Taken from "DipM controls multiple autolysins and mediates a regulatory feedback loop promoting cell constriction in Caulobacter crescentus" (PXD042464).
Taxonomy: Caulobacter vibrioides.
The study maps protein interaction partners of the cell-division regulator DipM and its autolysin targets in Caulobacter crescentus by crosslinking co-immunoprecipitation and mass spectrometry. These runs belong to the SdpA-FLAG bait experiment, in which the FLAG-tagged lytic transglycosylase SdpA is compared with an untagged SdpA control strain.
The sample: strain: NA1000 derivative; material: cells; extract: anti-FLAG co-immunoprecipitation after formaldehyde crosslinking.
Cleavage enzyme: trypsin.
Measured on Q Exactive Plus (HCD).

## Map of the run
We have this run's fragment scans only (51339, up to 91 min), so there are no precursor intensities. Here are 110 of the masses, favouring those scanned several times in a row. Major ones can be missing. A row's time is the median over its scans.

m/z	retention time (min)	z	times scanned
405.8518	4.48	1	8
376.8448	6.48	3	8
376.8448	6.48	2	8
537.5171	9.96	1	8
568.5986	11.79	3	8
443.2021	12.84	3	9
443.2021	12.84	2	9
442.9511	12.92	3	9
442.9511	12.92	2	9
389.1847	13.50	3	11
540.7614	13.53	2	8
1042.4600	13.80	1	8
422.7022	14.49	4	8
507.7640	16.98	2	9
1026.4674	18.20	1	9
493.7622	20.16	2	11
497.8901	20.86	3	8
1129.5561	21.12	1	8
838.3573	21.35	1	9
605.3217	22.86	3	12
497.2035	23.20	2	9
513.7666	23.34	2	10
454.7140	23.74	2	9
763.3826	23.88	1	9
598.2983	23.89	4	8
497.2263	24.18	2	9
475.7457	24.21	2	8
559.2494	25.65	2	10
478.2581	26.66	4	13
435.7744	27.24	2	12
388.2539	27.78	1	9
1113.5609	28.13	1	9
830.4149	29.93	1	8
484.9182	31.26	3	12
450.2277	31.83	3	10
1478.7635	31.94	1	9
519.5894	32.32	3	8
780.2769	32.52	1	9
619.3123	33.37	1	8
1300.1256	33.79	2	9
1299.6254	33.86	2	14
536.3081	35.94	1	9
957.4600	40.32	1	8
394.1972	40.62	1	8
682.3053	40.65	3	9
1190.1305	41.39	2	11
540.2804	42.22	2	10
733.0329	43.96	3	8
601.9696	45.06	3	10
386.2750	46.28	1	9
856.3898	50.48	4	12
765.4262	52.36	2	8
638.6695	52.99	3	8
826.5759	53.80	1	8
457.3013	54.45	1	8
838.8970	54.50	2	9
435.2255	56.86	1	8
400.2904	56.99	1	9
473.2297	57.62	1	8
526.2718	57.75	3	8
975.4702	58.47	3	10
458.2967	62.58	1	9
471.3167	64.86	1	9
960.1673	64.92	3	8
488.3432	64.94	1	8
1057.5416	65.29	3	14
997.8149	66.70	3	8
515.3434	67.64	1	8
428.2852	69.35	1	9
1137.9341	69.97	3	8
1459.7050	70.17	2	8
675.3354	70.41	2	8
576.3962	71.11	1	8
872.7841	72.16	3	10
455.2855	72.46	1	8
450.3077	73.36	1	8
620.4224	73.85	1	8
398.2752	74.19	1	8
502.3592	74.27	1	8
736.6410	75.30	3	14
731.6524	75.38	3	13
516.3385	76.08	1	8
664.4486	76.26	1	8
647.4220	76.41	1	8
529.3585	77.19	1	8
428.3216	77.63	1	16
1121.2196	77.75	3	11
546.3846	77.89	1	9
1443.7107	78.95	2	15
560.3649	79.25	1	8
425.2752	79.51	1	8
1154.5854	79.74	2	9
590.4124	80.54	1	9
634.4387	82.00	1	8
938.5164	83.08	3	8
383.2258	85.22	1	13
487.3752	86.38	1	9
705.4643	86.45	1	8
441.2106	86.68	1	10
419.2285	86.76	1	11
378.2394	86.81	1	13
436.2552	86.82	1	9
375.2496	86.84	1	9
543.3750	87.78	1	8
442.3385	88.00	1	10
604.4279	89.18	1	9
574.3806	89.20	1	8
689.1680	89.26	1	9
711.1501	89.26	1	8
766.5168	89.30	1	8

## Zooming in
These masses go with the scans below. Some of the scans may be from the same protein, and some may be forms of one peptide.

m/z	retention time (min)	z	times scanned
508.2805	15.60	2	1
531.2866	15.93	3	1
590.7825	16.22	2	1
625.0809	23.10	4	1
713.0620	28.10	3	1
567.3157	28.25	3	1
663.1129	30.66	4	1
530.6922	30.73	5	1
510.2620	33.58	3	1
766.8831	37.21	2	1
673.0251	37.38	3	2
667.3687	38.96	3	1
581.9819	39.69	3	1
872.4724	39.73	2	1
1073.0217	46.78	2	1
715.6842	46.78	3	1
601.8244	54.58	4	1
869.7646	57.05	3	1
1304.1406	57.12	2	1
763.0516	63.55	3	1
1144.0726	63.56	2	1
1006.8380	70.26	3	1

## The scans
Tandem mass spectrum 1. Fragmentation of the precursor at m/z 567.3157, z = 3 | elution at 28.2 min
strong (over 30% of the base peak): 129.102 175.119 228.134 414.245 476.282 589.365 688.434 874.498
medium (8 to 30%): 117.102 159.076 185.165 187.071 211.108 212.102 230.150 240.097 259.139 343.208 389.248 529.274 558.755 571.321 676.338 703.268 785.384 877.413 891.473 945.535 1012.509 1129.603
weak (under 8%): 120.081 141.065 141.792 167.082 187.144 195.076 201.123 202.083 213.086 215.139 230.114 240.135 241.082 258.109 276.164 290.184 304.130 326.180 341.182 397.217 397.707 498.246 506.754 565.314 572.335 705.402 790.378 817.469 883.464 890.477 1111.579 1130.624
Assignments: 141.065 [internal SA-18], 159.076 [internal SA], 175.119 [y1], 187.071 [internal GE], 187.144 [internal LT-28], 201.123 [internal IS], 211.108 [b2-17], 212.102 [internal NP], 215.139 [internal LT], 228.134 [b2], 230.114 [internal QT], 230.150 [internal TK], 259.139 [y2-17], 276.164 [y2], 326.180 [b6-17(2+)], 389.248 [y3], 476.282 [y4], 498.246 [b10-17(2+)], 506.754 [b10(2+)], 565.314 [y11(2+)], 571.321 [b5], 572.335 [y5-17], 589.365 [y5], 688.434 [y6], 817.469 [y7], 874.498 [y8], 883.464 [b9], 945.535 [y9], 1012.509 [b10], 1111.579 [b11], 1129.603 [y11]
Call: VQTKNPSAGEVISLTR - 0.99
Source protein: Peptidase, M16 family (CCNA_03699, A0A0H3CC94)
Likely also present: QESNFDPAAR/2 at m/z 567.76, with 258.109 [b2], 414.245 [y4], 529.274 [y5], 676.338 [y6], 790.378 [y7], 877.413 [y8]

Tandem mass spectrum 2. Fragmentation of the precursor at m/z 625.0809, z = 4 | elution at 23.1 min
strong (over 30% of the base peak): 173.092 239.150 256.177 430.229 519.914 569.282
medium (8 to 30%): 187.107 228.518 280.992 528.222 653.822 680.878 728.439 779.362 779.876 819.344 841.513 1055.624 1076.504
Assignments: 239.150 [b2-17], 256.177 [b2], 430.229 [y4], 519.914 [b14(3+)], 569.282 [b10(2+)], 680.878 [y13(2+)], 728.439 [y7], 779.362 [b14(2+)], 841.513 [y8], 1055.624 [y10]
Call: VRPPKEGEEDPAHDVLGLKPGEK - 0.90
Source protein: DnaJ domain protein (CCNA_03105, A0A0H3CDY5)

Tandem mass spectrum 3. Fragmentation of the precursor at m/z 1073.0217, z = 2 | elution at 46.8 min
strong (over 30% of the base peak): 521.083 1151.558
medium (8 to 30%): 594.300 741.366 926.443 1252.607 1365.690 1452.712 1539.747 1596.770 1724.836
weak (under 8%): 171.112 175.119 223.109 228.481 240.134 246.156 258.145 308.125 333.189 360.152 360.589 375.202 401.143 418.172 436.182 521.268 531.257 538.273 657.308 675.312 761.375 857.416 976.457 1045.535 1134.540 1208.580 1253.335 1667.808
Assignments: 171.112 [b2], 175.119 [y1], 240.134 [b3-18], 246.156 [y2], 258.145 [b3], 308.125 [internal SYG], 333.189 [y3], 531.257 [b6-18], 594.300 [y6], 675.312 [b8-18], 741.366 [y7], 761.375 [y15-18(2+)], 926.443 [y9], 1134.540 [y11-17], 1151.558 [y11], 1252.607 [y12], 1365.690 [y13], 1452.712 [y14], 1539.747 [y15], 1596.770 [y16], 1667.808 [y17], 1724.836 [y18]
Call: GLSYGAGSSLTPQGQFGGFSAR - 0.99
Source protein: Peptidase, M16 family (CCNA_03699, A0A0H3CC94)

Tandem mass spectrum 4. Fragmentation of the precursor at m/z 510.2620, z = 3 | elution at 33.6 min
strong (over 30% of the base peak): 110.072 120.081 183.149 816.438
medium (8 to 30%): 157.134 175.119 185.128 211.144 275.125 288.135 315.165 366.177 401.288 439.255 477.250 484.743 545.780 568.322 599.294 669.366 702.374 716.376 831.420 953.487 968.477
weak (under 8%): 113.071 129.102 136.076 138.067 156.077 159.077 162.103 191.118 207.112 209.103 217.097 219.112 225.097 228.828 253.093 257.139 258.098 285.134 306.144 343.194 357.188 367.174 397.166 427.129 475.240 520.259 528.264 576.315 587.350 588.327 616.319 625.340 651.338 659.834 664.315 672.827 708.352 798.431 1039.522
Assignments: 110.072 [Imm-H], 120.081 [Imm-F], 157.134 [a2], 159.077 [internal SA], 175.119 [y1], 185.128 [b2], 191.118 [internal AF-28], 209.103 [internal AH], 219.112 [internal AF], 288.135 [internal AFS-18], 306.144 [internal AFS], 367.174 [internal SAAH], 401.288 [y3], 484.743 [y8(2+)], 520.259 [y9(2+)], 587.350 [y5], 599.294 [y11(2+)], 664.315 [y12-17(2+)], 672.827 [y12(2+)], 702.374 [y6], 708.352 [y13(2+)], 831.420 [y7], 968.477 [y8], 1039.522 [y9]
Call: IAFSAAHEDADIIR - 0.99
Source protein: Putative 8-amino-7-oxononanoate synthase (bioF, B8GVE2)

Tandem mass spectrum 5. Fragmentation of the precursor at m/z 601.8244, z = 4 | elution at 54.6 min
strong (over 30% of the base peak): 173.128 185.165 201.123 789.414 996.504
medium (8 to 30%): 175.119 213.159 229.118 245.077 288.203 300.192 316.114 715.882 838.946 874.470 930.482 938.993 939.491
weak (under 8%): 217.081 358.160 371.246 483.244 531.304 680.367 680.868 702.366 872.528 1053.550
Assignments: 173.128 [a2], 175.119 [y1], 185.165 [internal LV-28], 201.123 [b2], 213.159 [internal LV], 217.081 [internal SE], 229.118 [internal ID], 245.077 [internal DE], 288.203 [y2], 300.192 [b3], 316.114 [internal DEA], 358.160 [internal IDE], 680.367 [y11(2+)], 680.868 [y11(2+) isotope], 702.366 [y18(3+)], 715.882 [y12(2+)], 789.414 [y13(2+)], 838.946 [y14(2+)], 874.470 [y15(2+)], 930.482 [y16-17(2+)], 938.993 [y16(2+)], 939.491 [y16(2+) isotope], 996.504 [y17(2+)]
Call: SLVIDEAVFASERDVVKEELR - 0.99
Source protein: Peptidase, M16 family (CCNA_03699, A0A0H3CC94)

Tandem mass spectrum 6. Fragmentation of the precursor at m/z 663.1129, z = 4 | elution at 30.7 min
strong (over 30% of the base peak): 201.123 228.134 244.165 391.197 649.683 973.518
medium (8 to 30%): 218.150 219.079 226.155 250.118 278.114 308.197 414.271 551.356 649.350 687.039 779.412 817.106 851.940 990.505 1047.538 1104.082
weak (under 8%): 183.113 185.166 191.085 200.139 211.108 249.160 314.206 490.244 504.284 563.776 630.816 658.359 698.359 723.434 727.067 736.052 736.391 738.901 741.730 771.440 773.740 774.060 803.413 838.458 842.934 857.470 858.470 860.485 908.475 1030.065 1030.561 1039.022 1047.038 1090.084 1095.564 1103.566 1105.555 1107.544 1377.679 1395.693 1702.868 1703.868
Assignments: 183.113 [b2-18], 200.139 [internal IN-28], 201.123 [b2], 226.155 [y2-18], 228.134 [internal IN], 244.165 [y2], 250.118 [internal NY-28], 278.114 [internal NY], 308.197 [internal PPI], 314.206 [b3], 391.197 [internal INY], 504.284 [internal INYL], 551.356 [y5], 649.350 [y18(3+)], 649.683 [y18(3+) isotope], 687.039 [y19(3+)], 723.434 [y7], 738.901 [y14(2+)], 779.412 [y21(3+)], 817.106 [y22(3+)], 838.458 [y8], 860.485 [y16(2+)], 973.518 [y18(2+)], 990.505 [b18-18(2+)], 1030.065 [y19(2+)], 1030.561 [y19(2+) isotope]
Call: TVINYLPEKDRPAGEKDATPPIPK - 0.90
Source protein: Peptidase, M16 family (CCNA_03699, A0A0H3CC94)

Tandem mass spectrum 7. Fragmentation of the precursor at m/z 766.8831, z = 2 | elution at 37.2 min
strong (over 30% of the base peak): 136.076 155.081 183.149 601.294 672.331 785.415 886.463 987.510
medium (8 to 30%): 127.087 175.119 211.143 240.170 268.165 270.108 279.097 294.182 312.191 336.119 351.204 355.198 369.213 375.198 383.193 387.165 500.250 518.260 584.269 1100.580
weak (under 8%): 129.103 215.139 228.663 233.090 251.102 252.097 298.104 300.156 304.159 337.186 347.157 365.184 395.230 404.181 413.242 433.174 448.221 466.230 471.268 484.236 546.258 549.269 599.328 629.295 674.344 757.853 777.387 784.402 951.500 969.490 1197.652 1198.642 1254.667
Assignments: 127.087 [internal GP-28], 136.076 [Imm-Y], 155.081 [internal GP], 175.119 [y1], 183.149 [internal PI-28], 211.143 [internal PI], 215.139 [internal IT], 251.102 [a2], 268.165 [internal GPI], 270.108 [internal DGP], 279.097 [b2], 294.182 [internal PIT-18], 304.159 [y2], 312.191 [internal PIT], 336.119 [b3], 369.213 [internal GPIT], 375.198 [y3], 383.193 [internal DGPI], 413.242 [internal PITT], 433.174 [b4], 518.260 [a5], 546.258 [b5], 584.269 [y5-17], 599.328 [y11(2+)], 601.294 [y5], 629.295 [b6-18], 672.331 [y6], 785.415 [y7], 886.463 [y8], 969.490 [y9-18], 987.510 [y9], 1197.652 [y11], 1254.667 [y12]
Call: YDGPITTLAPEAER - 0.99
Source protein: Peptidase, M16 family (CCNA_03699, A0A0H3CC94)

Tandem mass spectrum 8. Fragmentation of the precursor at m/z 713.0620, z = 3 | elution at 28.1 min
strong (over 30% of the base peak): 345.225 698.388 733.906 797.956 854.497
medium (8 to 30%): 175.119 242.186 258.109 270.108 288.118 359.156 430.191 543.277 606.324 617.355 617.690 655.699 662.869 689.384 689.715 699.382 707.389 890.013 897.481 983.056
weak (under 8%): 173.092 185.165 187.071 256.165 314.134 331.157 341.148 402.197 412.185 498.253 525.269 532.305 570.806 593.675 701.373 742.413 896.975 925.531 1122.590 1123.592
Assignments: 175.119 [y1], 345.225 [y3], 689.384 [b12-18(2+)], 698.388 [b12(2+)], 707.389 [parent-17(3+)], 896.975 [b15(2+)], 897.481 [b15(2+) isotope]
Call: ARNVMIGRTWPIWPNAVR - 0.45
Source protein: Histidinol-phosphate aminotransferase (CCNA_01124, A0A0H3C7D1), if the peptide is right

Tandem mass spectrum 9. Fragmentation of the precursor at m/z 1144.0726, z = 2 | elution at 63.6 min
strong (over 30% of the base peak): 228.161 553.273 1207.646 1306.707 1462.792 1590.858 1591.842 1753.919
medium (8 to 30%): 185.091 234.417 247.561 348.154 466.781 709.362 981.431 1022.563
Assignments: 185.091 [internal PS], 348.154 [internal PSY], 553.273 [y5], 709.362 [y7], 981.431 [b9], 1022.563 [y10], 1207.646 [y12], 1306.707 [y13], 1462.792 [y15], 1590.858 [y16], 1753.919 [y17]
Call: ADPSYYQGVVANTVLGVGFSSR - 0.90
Source protein: Peptidase, M16 family (CCNA_03699, A0A0H3CC94)

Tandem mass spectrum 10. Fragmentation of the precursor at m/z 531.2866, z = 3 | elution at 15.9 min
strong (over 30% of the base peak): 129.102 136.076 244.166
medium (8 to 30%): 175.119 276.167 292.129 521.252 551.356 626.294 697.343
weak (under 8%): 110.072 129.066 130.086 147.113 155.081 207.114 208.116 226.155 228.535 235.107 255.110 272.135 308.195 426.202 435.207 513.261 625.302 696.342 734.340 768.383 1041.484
Assignments: 129.102 [y1-18], 130.086 [y1-17], 147.113 [y1], 226.155 [y2-18], 244.166 [y2], 255.110 [b2-17], 272.135 [b2], 308.195 [internal PPI], 426.202 [b8-18(2+)], 435.207 [b8(2+)], 521.252 [b10(2+)], 551.356 [y5], 626.294 [b6], 1041.484 [b10]
Call: DRPAGEKDATPPIPK - 0.90
Source protein: Peptidase, M16 family (CCNA_03699, A0A0H3CC94)

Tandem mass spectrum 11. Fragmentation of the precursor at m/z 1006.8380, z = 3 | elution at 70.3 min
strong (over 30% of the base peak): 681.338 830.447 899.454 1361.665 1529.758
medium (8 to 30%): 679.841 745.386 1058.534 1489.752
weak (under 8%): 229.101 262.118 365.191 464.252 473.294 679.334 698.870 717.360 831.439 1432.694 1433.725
Assignments: none made
Call: no reliable match

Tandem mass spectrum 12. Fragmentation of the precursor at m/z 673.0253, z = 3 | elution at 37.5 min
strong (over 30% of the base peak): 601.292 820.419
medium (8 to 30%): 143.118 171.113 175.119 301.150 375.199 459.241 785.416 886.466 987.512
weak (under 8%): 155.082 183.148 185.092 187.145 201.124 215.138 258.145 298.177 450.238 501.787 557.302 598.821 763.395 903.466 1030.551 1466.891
Relative to scan 7, this peptide measures about 484.30 Da heavier. Recurring here: that scan's y1, y3, y5, y7, y8 and y9. Moved by the same mass: that scan's b2 to 763.395 (b7 here), b3 to 820.419 (b8 here), b5 to 1030.551 (b10 here).
Assignments: 143.118 [a2], 155.082 [internal GP], 171.113 [b2], 175.119 [y1], 187.145 [internal IT-28], 215.138 [internal IT], 258.145 [b3], 301.150 [y5(2+)], 375.199 [y3], 450.238 [b9-18(2+)], 459.241 [b9(2+)], 557.302 [b11-18(2+)], 601.292 [y5], 763.395 [b7], 785.416 [y7], 820.419 [b8], 886.466 [y8], 987.512 [y9], 1030.551 [b10]
Call: VASVKYDGPITTLAPEAER - 0.99
Source protein: Peptidase, M16 family (CCNA_03699, A0A0H3CC94)

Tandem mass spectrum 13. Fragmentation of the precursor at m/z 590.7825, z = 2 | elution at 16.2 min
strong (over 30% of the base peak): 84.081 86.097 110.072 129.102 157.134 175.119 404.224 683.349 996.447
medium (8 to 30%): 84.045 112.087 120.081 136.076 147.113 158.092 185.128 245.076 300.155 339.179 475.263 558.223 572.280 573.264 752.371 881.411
Assignments: 84.045 [Imm-E-18], 86.097 [Imm-L/I], 112.087 [Imm-R-17], 136.076 [Imm-Y], 157.134 [a2], 158.092 [y1-17], 175.119 [y1], 185.128 [b2], 245.076 [internal DE], 300.155 [b3], 475.263 [y4], 752.371 [y6], 881.411 [y7], 996.447 [y8]
Call: ALDENYTQAR - 0.99
Source protein: Type I secretion outer membrane protein RsaFa (rsaFa, A0A0H3C731)

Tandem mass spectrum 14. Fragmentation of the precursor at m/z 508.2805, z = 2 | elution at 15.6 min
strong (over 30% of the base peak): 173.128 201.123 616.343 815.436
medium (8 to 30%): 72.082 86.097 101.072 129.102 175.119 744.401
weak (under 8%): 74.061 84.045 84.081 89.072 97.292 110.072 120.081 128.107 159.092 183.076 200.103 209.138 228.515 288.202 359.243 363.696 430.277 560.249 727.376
Assignments: 72.082 [Imm-V], 74.061 [a1], 84.045 [Imm-E-18], 86.097 [Imm-L/I], 101.072 [Imm-Q], 173.128 [a2], 175.119 [y1], 200.103 [internal AQ], 201.123 [b2], 288.202 [y2], 359.243 [y3], 363.696 [y7-18(2+)], 430.277 [y4], 616.343 [y6], 727.376 [y7-17], 744.401 [y7], 815.436 [y8]
Call: TVAQGEAALR - 0.99
Source protein: Peptidase, M16 family (CCNA_03699, A0A0H3CC94)

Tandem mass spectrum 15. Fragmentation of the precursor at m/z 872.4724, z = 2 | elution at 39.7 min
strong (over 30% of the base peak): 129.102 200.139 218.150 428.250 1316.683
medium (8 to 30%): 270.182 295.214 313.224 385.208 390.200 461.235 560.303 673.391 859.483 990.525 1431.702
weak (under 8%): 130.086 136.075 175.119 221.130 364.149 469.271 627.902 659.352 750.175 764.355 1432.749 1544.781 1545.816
Assignments: 129.102 [y1-18], 130.086 [y1-17], 200.139 [b2], 218.150 [y2], 295.214 [b3-18], 313.224 [b3], 390.200 [y4], 428.250 [b4], 461.235 [y5], 560.303 [y6], 673.391 [y7], 859.483 [y9], 990.525 [y10], 1316.683 [y13], 1431.702 [y14], 1544.781 [y15]
Call: AKLDPTQMSVIVAGDAK - 0.99
Source protein: Peptidase, M16 family (CCNA_03699, A0A0H3CC94)

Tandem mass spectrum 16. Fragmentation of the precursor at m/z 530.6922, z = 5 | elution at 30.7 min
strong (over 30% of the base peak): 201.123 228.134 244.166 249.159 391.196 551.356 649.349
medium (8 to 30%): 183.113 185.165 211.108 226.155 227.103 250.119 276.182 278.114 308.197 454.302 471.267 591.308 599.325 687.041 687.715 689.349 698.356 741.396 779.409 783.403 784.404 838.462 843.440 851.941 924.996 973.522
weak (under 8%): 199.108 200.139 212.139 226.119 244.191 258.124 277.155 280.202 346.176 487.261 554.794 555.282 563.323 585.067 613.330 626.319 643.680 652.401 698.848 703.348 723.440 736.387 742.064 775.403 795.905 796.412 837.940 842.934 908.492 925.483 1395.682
The same neutral mass as scan 6, in a different charge state and at about the same time. Shared peaks include that scan's y2, y5, y7, y8, y18(2+), y18(3+), y19(3+) and y21(3+).
Assignments: 183.113 [b2-18], 199.108 [internal TP], 200.139 [internal IN-28], 201.123 [b2], 226.119 [internal PAG], 226.155 [y2-18], 227.103 [internal PE], 228.134 [internal IN], 244.166 [y2], 249.159 [internal YL-28], 250.119 [internal NY-28], 276.182 [y5(2+)], 277.155 [internal YL], 278.114 [internal NY], 308.197 [internal PPI], 391.196 [internal INY], 454.302 [y4], 551.356 [y5], 591.308 [b5], 649.349 [y18(3+)], 652.401 [y6], 687.041 [y19(3+)], 723.440 [y7], 741.396 [y20(3+)], 779.409 [y21(3+)], 796.412 [y15(2+)], 838.462 [y8], 924.996 [y17(2+)], 973.522 [y18(2+)]
Call: TVINYLPEKDRPAGEKDATPPIPK - 0.99
Source protein: Peptidase, M16 family (CCNA_03699, A0A0H3CC94)

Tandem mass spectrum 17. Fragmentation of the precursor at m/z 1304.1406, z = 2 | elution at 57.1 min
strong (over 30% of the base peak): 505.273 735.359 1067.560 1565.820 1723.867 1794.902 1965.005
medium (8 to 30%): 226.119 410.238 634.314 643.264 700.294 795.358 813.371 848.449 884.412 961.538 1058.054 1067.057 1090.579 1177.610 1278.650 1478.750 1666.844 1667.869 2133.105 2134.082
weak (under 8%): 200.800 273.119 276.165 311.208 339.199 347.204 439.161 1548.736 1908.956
Assignments: 226.119 [internal PAG], 273.119 [b4], 276.165 [y2], 347.204 [y3], 410.238 [internal PAGLA], 505.273 [y5], 634.314 [y6], 643.264 [b8], 700.294 [b9], 735.359 [y7], 795.358 [b10-18], 813.371 [b10], 848.449 [y8], 884.412 [b11], 961.538 [y9], 1058.054 [y22-18(2+)], 1067.057 [y22(2+)], 1090.579 [y10], 1177.610 [y11], 1278.650 [y12], 1478.750 [y14], 1565.820 [y15], 1666.844 [y16], 1723.867 [y17], 1794.902 [y18], 1965.005 [y20], 2133.105 [y22]
Call: GGASSDPAGLAGTSSLTSELLTEGTATR - 0.99
Source protein: Peptidase, M16 family (CCNA_03699, A0A0H3CC94)

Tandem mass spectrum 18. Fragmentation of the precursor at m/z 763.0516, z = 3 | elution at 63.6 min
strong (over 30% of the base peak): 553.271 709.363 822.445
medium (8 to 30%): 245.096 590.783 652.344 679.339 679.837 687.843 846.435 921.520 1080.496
Assignments: 553.271 [y5], 652.344 [y6], 709.363 [y7], 822.445 [y8], 921.520 [y9], 1080.496 [b10]
Call: ADPSYYQGVVANTVLGVGFSSR - 0.90
Source protein: Peptidase, M16 family (CCNA_03699, A0A0H3CC94)

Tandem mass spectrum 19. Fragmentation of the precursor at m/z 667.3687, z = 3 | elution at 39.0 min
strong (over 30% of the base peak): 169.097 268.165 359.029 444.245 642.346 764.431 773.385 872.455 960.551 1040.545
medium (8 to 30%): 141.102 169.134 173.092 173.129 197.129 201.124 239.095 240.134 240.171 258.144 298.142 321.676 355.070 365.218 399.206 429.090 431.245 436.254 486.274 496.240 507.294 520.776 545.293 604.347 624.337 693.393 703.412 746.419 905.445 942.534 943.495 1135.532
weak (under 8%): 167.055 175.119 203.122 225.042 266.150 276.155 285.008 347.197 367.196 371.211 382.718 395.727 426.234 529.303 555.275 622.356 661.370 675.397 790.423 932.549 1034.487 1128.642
Assignments: 169.097 [b3-18(2+)], 169.134 [internal PV-28], 197.129 [internal PV], 240.134 [b2-18], 258.144 [b2], 266.150 [internal PPA], 268.165 [internal PAV], 276.155 [y2], 298.142 [internal PAE], 321.676 [y6(2+)], 347.197 [y3], 365.218 [internal PPAV], 367.196 [internal PTPA], 382.718 [b8(2+)], 399.206 [internal PAVM], 426.234 [y4-18], 431.245 [b9(2+)], 436.254 [internal PPAVA], 444.245 [y4], 496.240 [internal PTPAE], 507.294 [internal PPAVAA], 520.776 [y10(2+)], 529.303 [b11(2+)], 545.293 [y5], 604.347 [b6-18], 622.356 [b6], 624.337 [y6-18], 642.346 [y6], 661.370 [parent-18(3+)], 693.393 [b7], 746.419 [b8-18], 764.431 [b8], 773.385 [y7], 872.455 [y8], 942.534 [b10-18], 943.495 [y9], 960.551 [b10], 1040.545 [y10], 1128.642 [b12]
Call: EKPPAVAAPVPAVMPTPAEK - 0.99
Source protein: Peptidase, M16 family (CCNA_03699, A0A0H3CC94)

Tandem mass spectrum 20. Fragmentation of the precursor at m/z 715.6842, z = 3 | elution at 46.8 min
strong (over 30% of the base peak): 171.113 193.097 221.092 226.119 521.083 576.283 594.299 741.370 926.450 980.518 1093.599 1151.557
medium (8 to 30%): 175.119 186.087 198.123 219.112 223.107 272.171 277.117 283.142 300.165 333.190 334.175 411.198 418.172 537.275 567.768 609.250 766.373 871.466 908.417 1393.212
The same neutral mass as scan 3, at another charge and at about the same time. Shared peaks include scan 3's b2, y1, y3, y6, y7, y9 and y11.
Assignments: 171.113 [b2], 175.119 [y1], 186.087 [internal QG], 193.097 [internal YG-28], 198.123 [internal PQ-28], 221.092 [internal YG], 226.119 [internal PQ], 283.142 [internal PQG], 333.190 [y3], 411.198 [internal PQGQ], 537.275 [y5], 567.768 [y11-17(2+)], 576.283 [y11(2+)], 594.299 [y6], 741.370 [y7], 926.450 [y9], 1151.557 [y11]
Call: GLSYGAGSSLTPQGQFGGFSAR - 0.90
Source protein: Peptidase, M16 family (CCNA_03699, A0A0H3CC94)

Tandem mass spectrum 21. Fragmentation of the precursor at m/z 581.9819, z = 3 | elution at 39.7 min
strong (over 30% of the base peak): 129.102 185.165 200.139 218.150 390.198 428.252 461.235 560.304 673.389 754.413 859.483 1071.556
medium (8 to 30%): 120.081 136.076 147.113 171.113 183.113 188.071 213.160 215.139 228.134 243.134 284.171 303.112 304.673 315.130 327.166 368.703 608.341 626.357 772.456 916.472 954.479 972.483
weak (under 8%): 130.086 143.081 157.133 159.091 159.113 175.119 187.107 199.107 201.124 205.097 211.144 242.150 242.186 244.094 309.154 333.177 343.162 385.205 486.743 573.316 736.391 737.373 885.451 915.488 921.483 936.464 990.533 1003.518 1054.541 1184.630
The same neutral mass as scan 15, at another charge and at about the same time. Shared peaks include that scan's b4, y2, y4, y5, y6, y7, y9 and y10.
Assignments: 129.102 [y1-18], 130.086 [y1-17], 147.113 [y1], 159.113 [internal SV-28], 171.113 [internal VA], 183.113 [b2-17], 185.165 [internal VI-28], 187.107 [internal SV], 199.107 [internal PT], 200.139 [b2], 201.124 [y2-17], 213.160 [internal VI], 218.150 [y2], 228.134 [internal VAG], 242.186 [internal KL], 244.094 [internal AGD], 304.673 [b6-18(2+)], 309.154 [internal PTQ-18], 315.130 [internal AGDA], 327.166 [internal PTQ], 333.177 [y3], 343.162 [internal VAGD], 368.703 [b7-18(2+)], 390.198 [y4], 428.252 [b4], 461.235 [y5], 486.743 [b9(2+)], 560.304 [y6], 608.341 [b6-18], 626.357 [b6], 673.389 [y7], 736.391 [b7-18], 754.413 [b7], 772.456 [y8], 859.483 [y9], 885.451 [b8], 954.479 [b9-18], 972.483 [b9], 990.533 [y10], 1071.556 [b10], 1184.630 [b11]
Call: AKLDPTQMSVIVAGDAK - 0.99
Source protein: Peptidase, M16 family (CCNA_03699, A0A0H3CC94)

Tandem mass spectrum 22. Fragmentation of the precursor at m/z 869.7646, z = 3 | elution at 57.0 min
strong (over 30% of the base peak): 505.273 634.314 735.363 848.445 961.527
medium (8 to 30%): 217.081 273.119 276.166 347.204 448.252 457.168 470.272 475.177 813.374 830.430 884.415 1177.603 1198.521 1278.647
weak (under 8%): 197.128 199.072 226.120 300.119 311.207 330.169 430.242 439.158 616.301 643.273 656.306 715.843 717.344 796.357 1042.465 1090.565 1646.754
The same neutral mass as scan 17, in a different charge state and at about the same time. Shared peaks include that scan's y5, y6, y7, y8, y9, y10, y11 and y12.
Assignments: 199.072 [internal SE-18], 217.081 [internal SE], 226.120 [internal PAG], 273.119 [b4], 276.166 [y2], 300.119 [internal SDP], 330.169 [internal SEL], 347.204 [y3], 430.242 [y4-18], 448.252 [y4], 457.168 [b6-18], 475.177 [b6], 505.273 [y5], 616.301 [y6-18], 634.314 [y6], 643.273 [b8], 717.344 [y7-18], 735.363 [y7], 813.374 [b10], 830.430 [y8-18], 848.445 [y8], 884.415 [b11], 961.527 [y9], 1042.465 [b13], 1090.565 [y10], 1177.603 [y11], 1198.521 [b15-18], 1278.647 [y12], 1646.754 [b19]
Call: GGASSDPAGLAGTSSLTSELLTEGTATR - 0.99
Source protein: Peptidase, M16 family (CCNA_03699, A0A0H3CC94)

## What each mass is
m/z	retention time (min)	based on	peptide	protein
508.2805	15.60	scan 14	TVAQGEAALR	Peptidase, M16 family (A0A0H3CC94)
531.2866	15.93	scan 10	DRPAGEKDATPPIPK	Peptidase, M16 family (A0A0H3CC94)
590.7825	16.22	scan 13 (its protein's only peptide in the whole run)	ALDENYTQAR	rsaFa (rests on one peptide)
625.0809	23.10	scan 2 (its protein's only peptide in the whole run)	VRPPKEGEEDPAHDVLGLKPGEK	DnaJ domain protein (A0A0H3CDY5) (rests on one peptide)
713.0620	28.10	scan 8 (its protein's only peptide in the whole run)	ARNVMIGRTWPIWPNAVR (only a guess)	Histidinol-phosphate aminotransferase (A0A0H3C7D1), if the peptide is right (rests on one peptide)
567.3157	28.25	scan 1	VQTKNPSAGEVISLTR	Peptidase, M16 family (A0A0H3CC94)
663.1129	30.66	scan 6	TVINYLPEKDRPAGEKDATPPIPK	Peptidase, M16 family (A0A0H3CC94)
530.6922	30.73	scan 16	TVINYLPEKDRPAGEKDATPPIPK	Peptidase, M16 family (A0A0H3CC94)
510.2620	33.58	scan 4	IAFSAAHEDADIIR	bioF
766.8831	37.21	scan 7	YDGPITTLAPEAER	Peptidase, M16 family (A0A0H3CC94)
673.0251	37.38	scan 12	VASVKYDGPITTLAPEAER	Peptidase, M16 family (A0A0H3CC94)
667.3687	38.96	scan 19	EKPPAVAAPVPAVMPTPAEK	Peptidase, M16 family (A0A0H3CC94)
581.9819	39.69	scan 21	AKLDPTQMSVIVAGDAK	Peptidase, M16 family (A0A0H3CC94)
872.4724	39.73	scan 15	AKLDPTQMSVIVAGDAK	Peptidase, M16 family (A0A0H3CC94)
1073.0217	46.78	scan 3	GLSYGAGSSLTPQGQFGGFSAR	Peptidase, M16 family (A0A0H3CC94)
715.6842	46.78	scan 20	GLSYGAGSSLTPQGQFGGFSAR	Peptidase, M16 family (A0A0H3CC94)
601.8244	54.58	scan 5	SLVIDEAVFASERDVVKEELR	Peptidase, M16 family (A0A0H3CC94)
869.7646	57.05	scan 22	GGASSDPAGLAGTSSLTSELLTEGTATR	Peptidase, M16 family (A0A0H3CC94)
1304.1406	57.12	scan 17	GGASSDPAGLAGTSSLTSELLTEGTATR	Peptidase, M16 family (A0A0H3CC94)
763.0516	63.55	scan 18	ADPSYYQGVVANTVLGVGFSSR	Peptidase, M16 family (A0A0H3CC94)
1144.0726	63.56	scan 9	ADPSYYQGVVANTVLGVGFSSR	Peptidase, M16 family (A0A0H3CC94)
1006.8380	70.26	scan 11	unassigned	-

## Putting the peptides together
- Scans 1, 3, 5, 6, 7, 9, 10, 12, 14, 15, 16, 17, 18, 19, 20, 21 and 22: 12 peptides of Peptidase, M16 family (CCNA_03699, A0A0H3CC94). These scans cover residues 151-171, 358-367, 450-512, 539-566, 759-780, 790-827 and 902-918 of its 948 residues.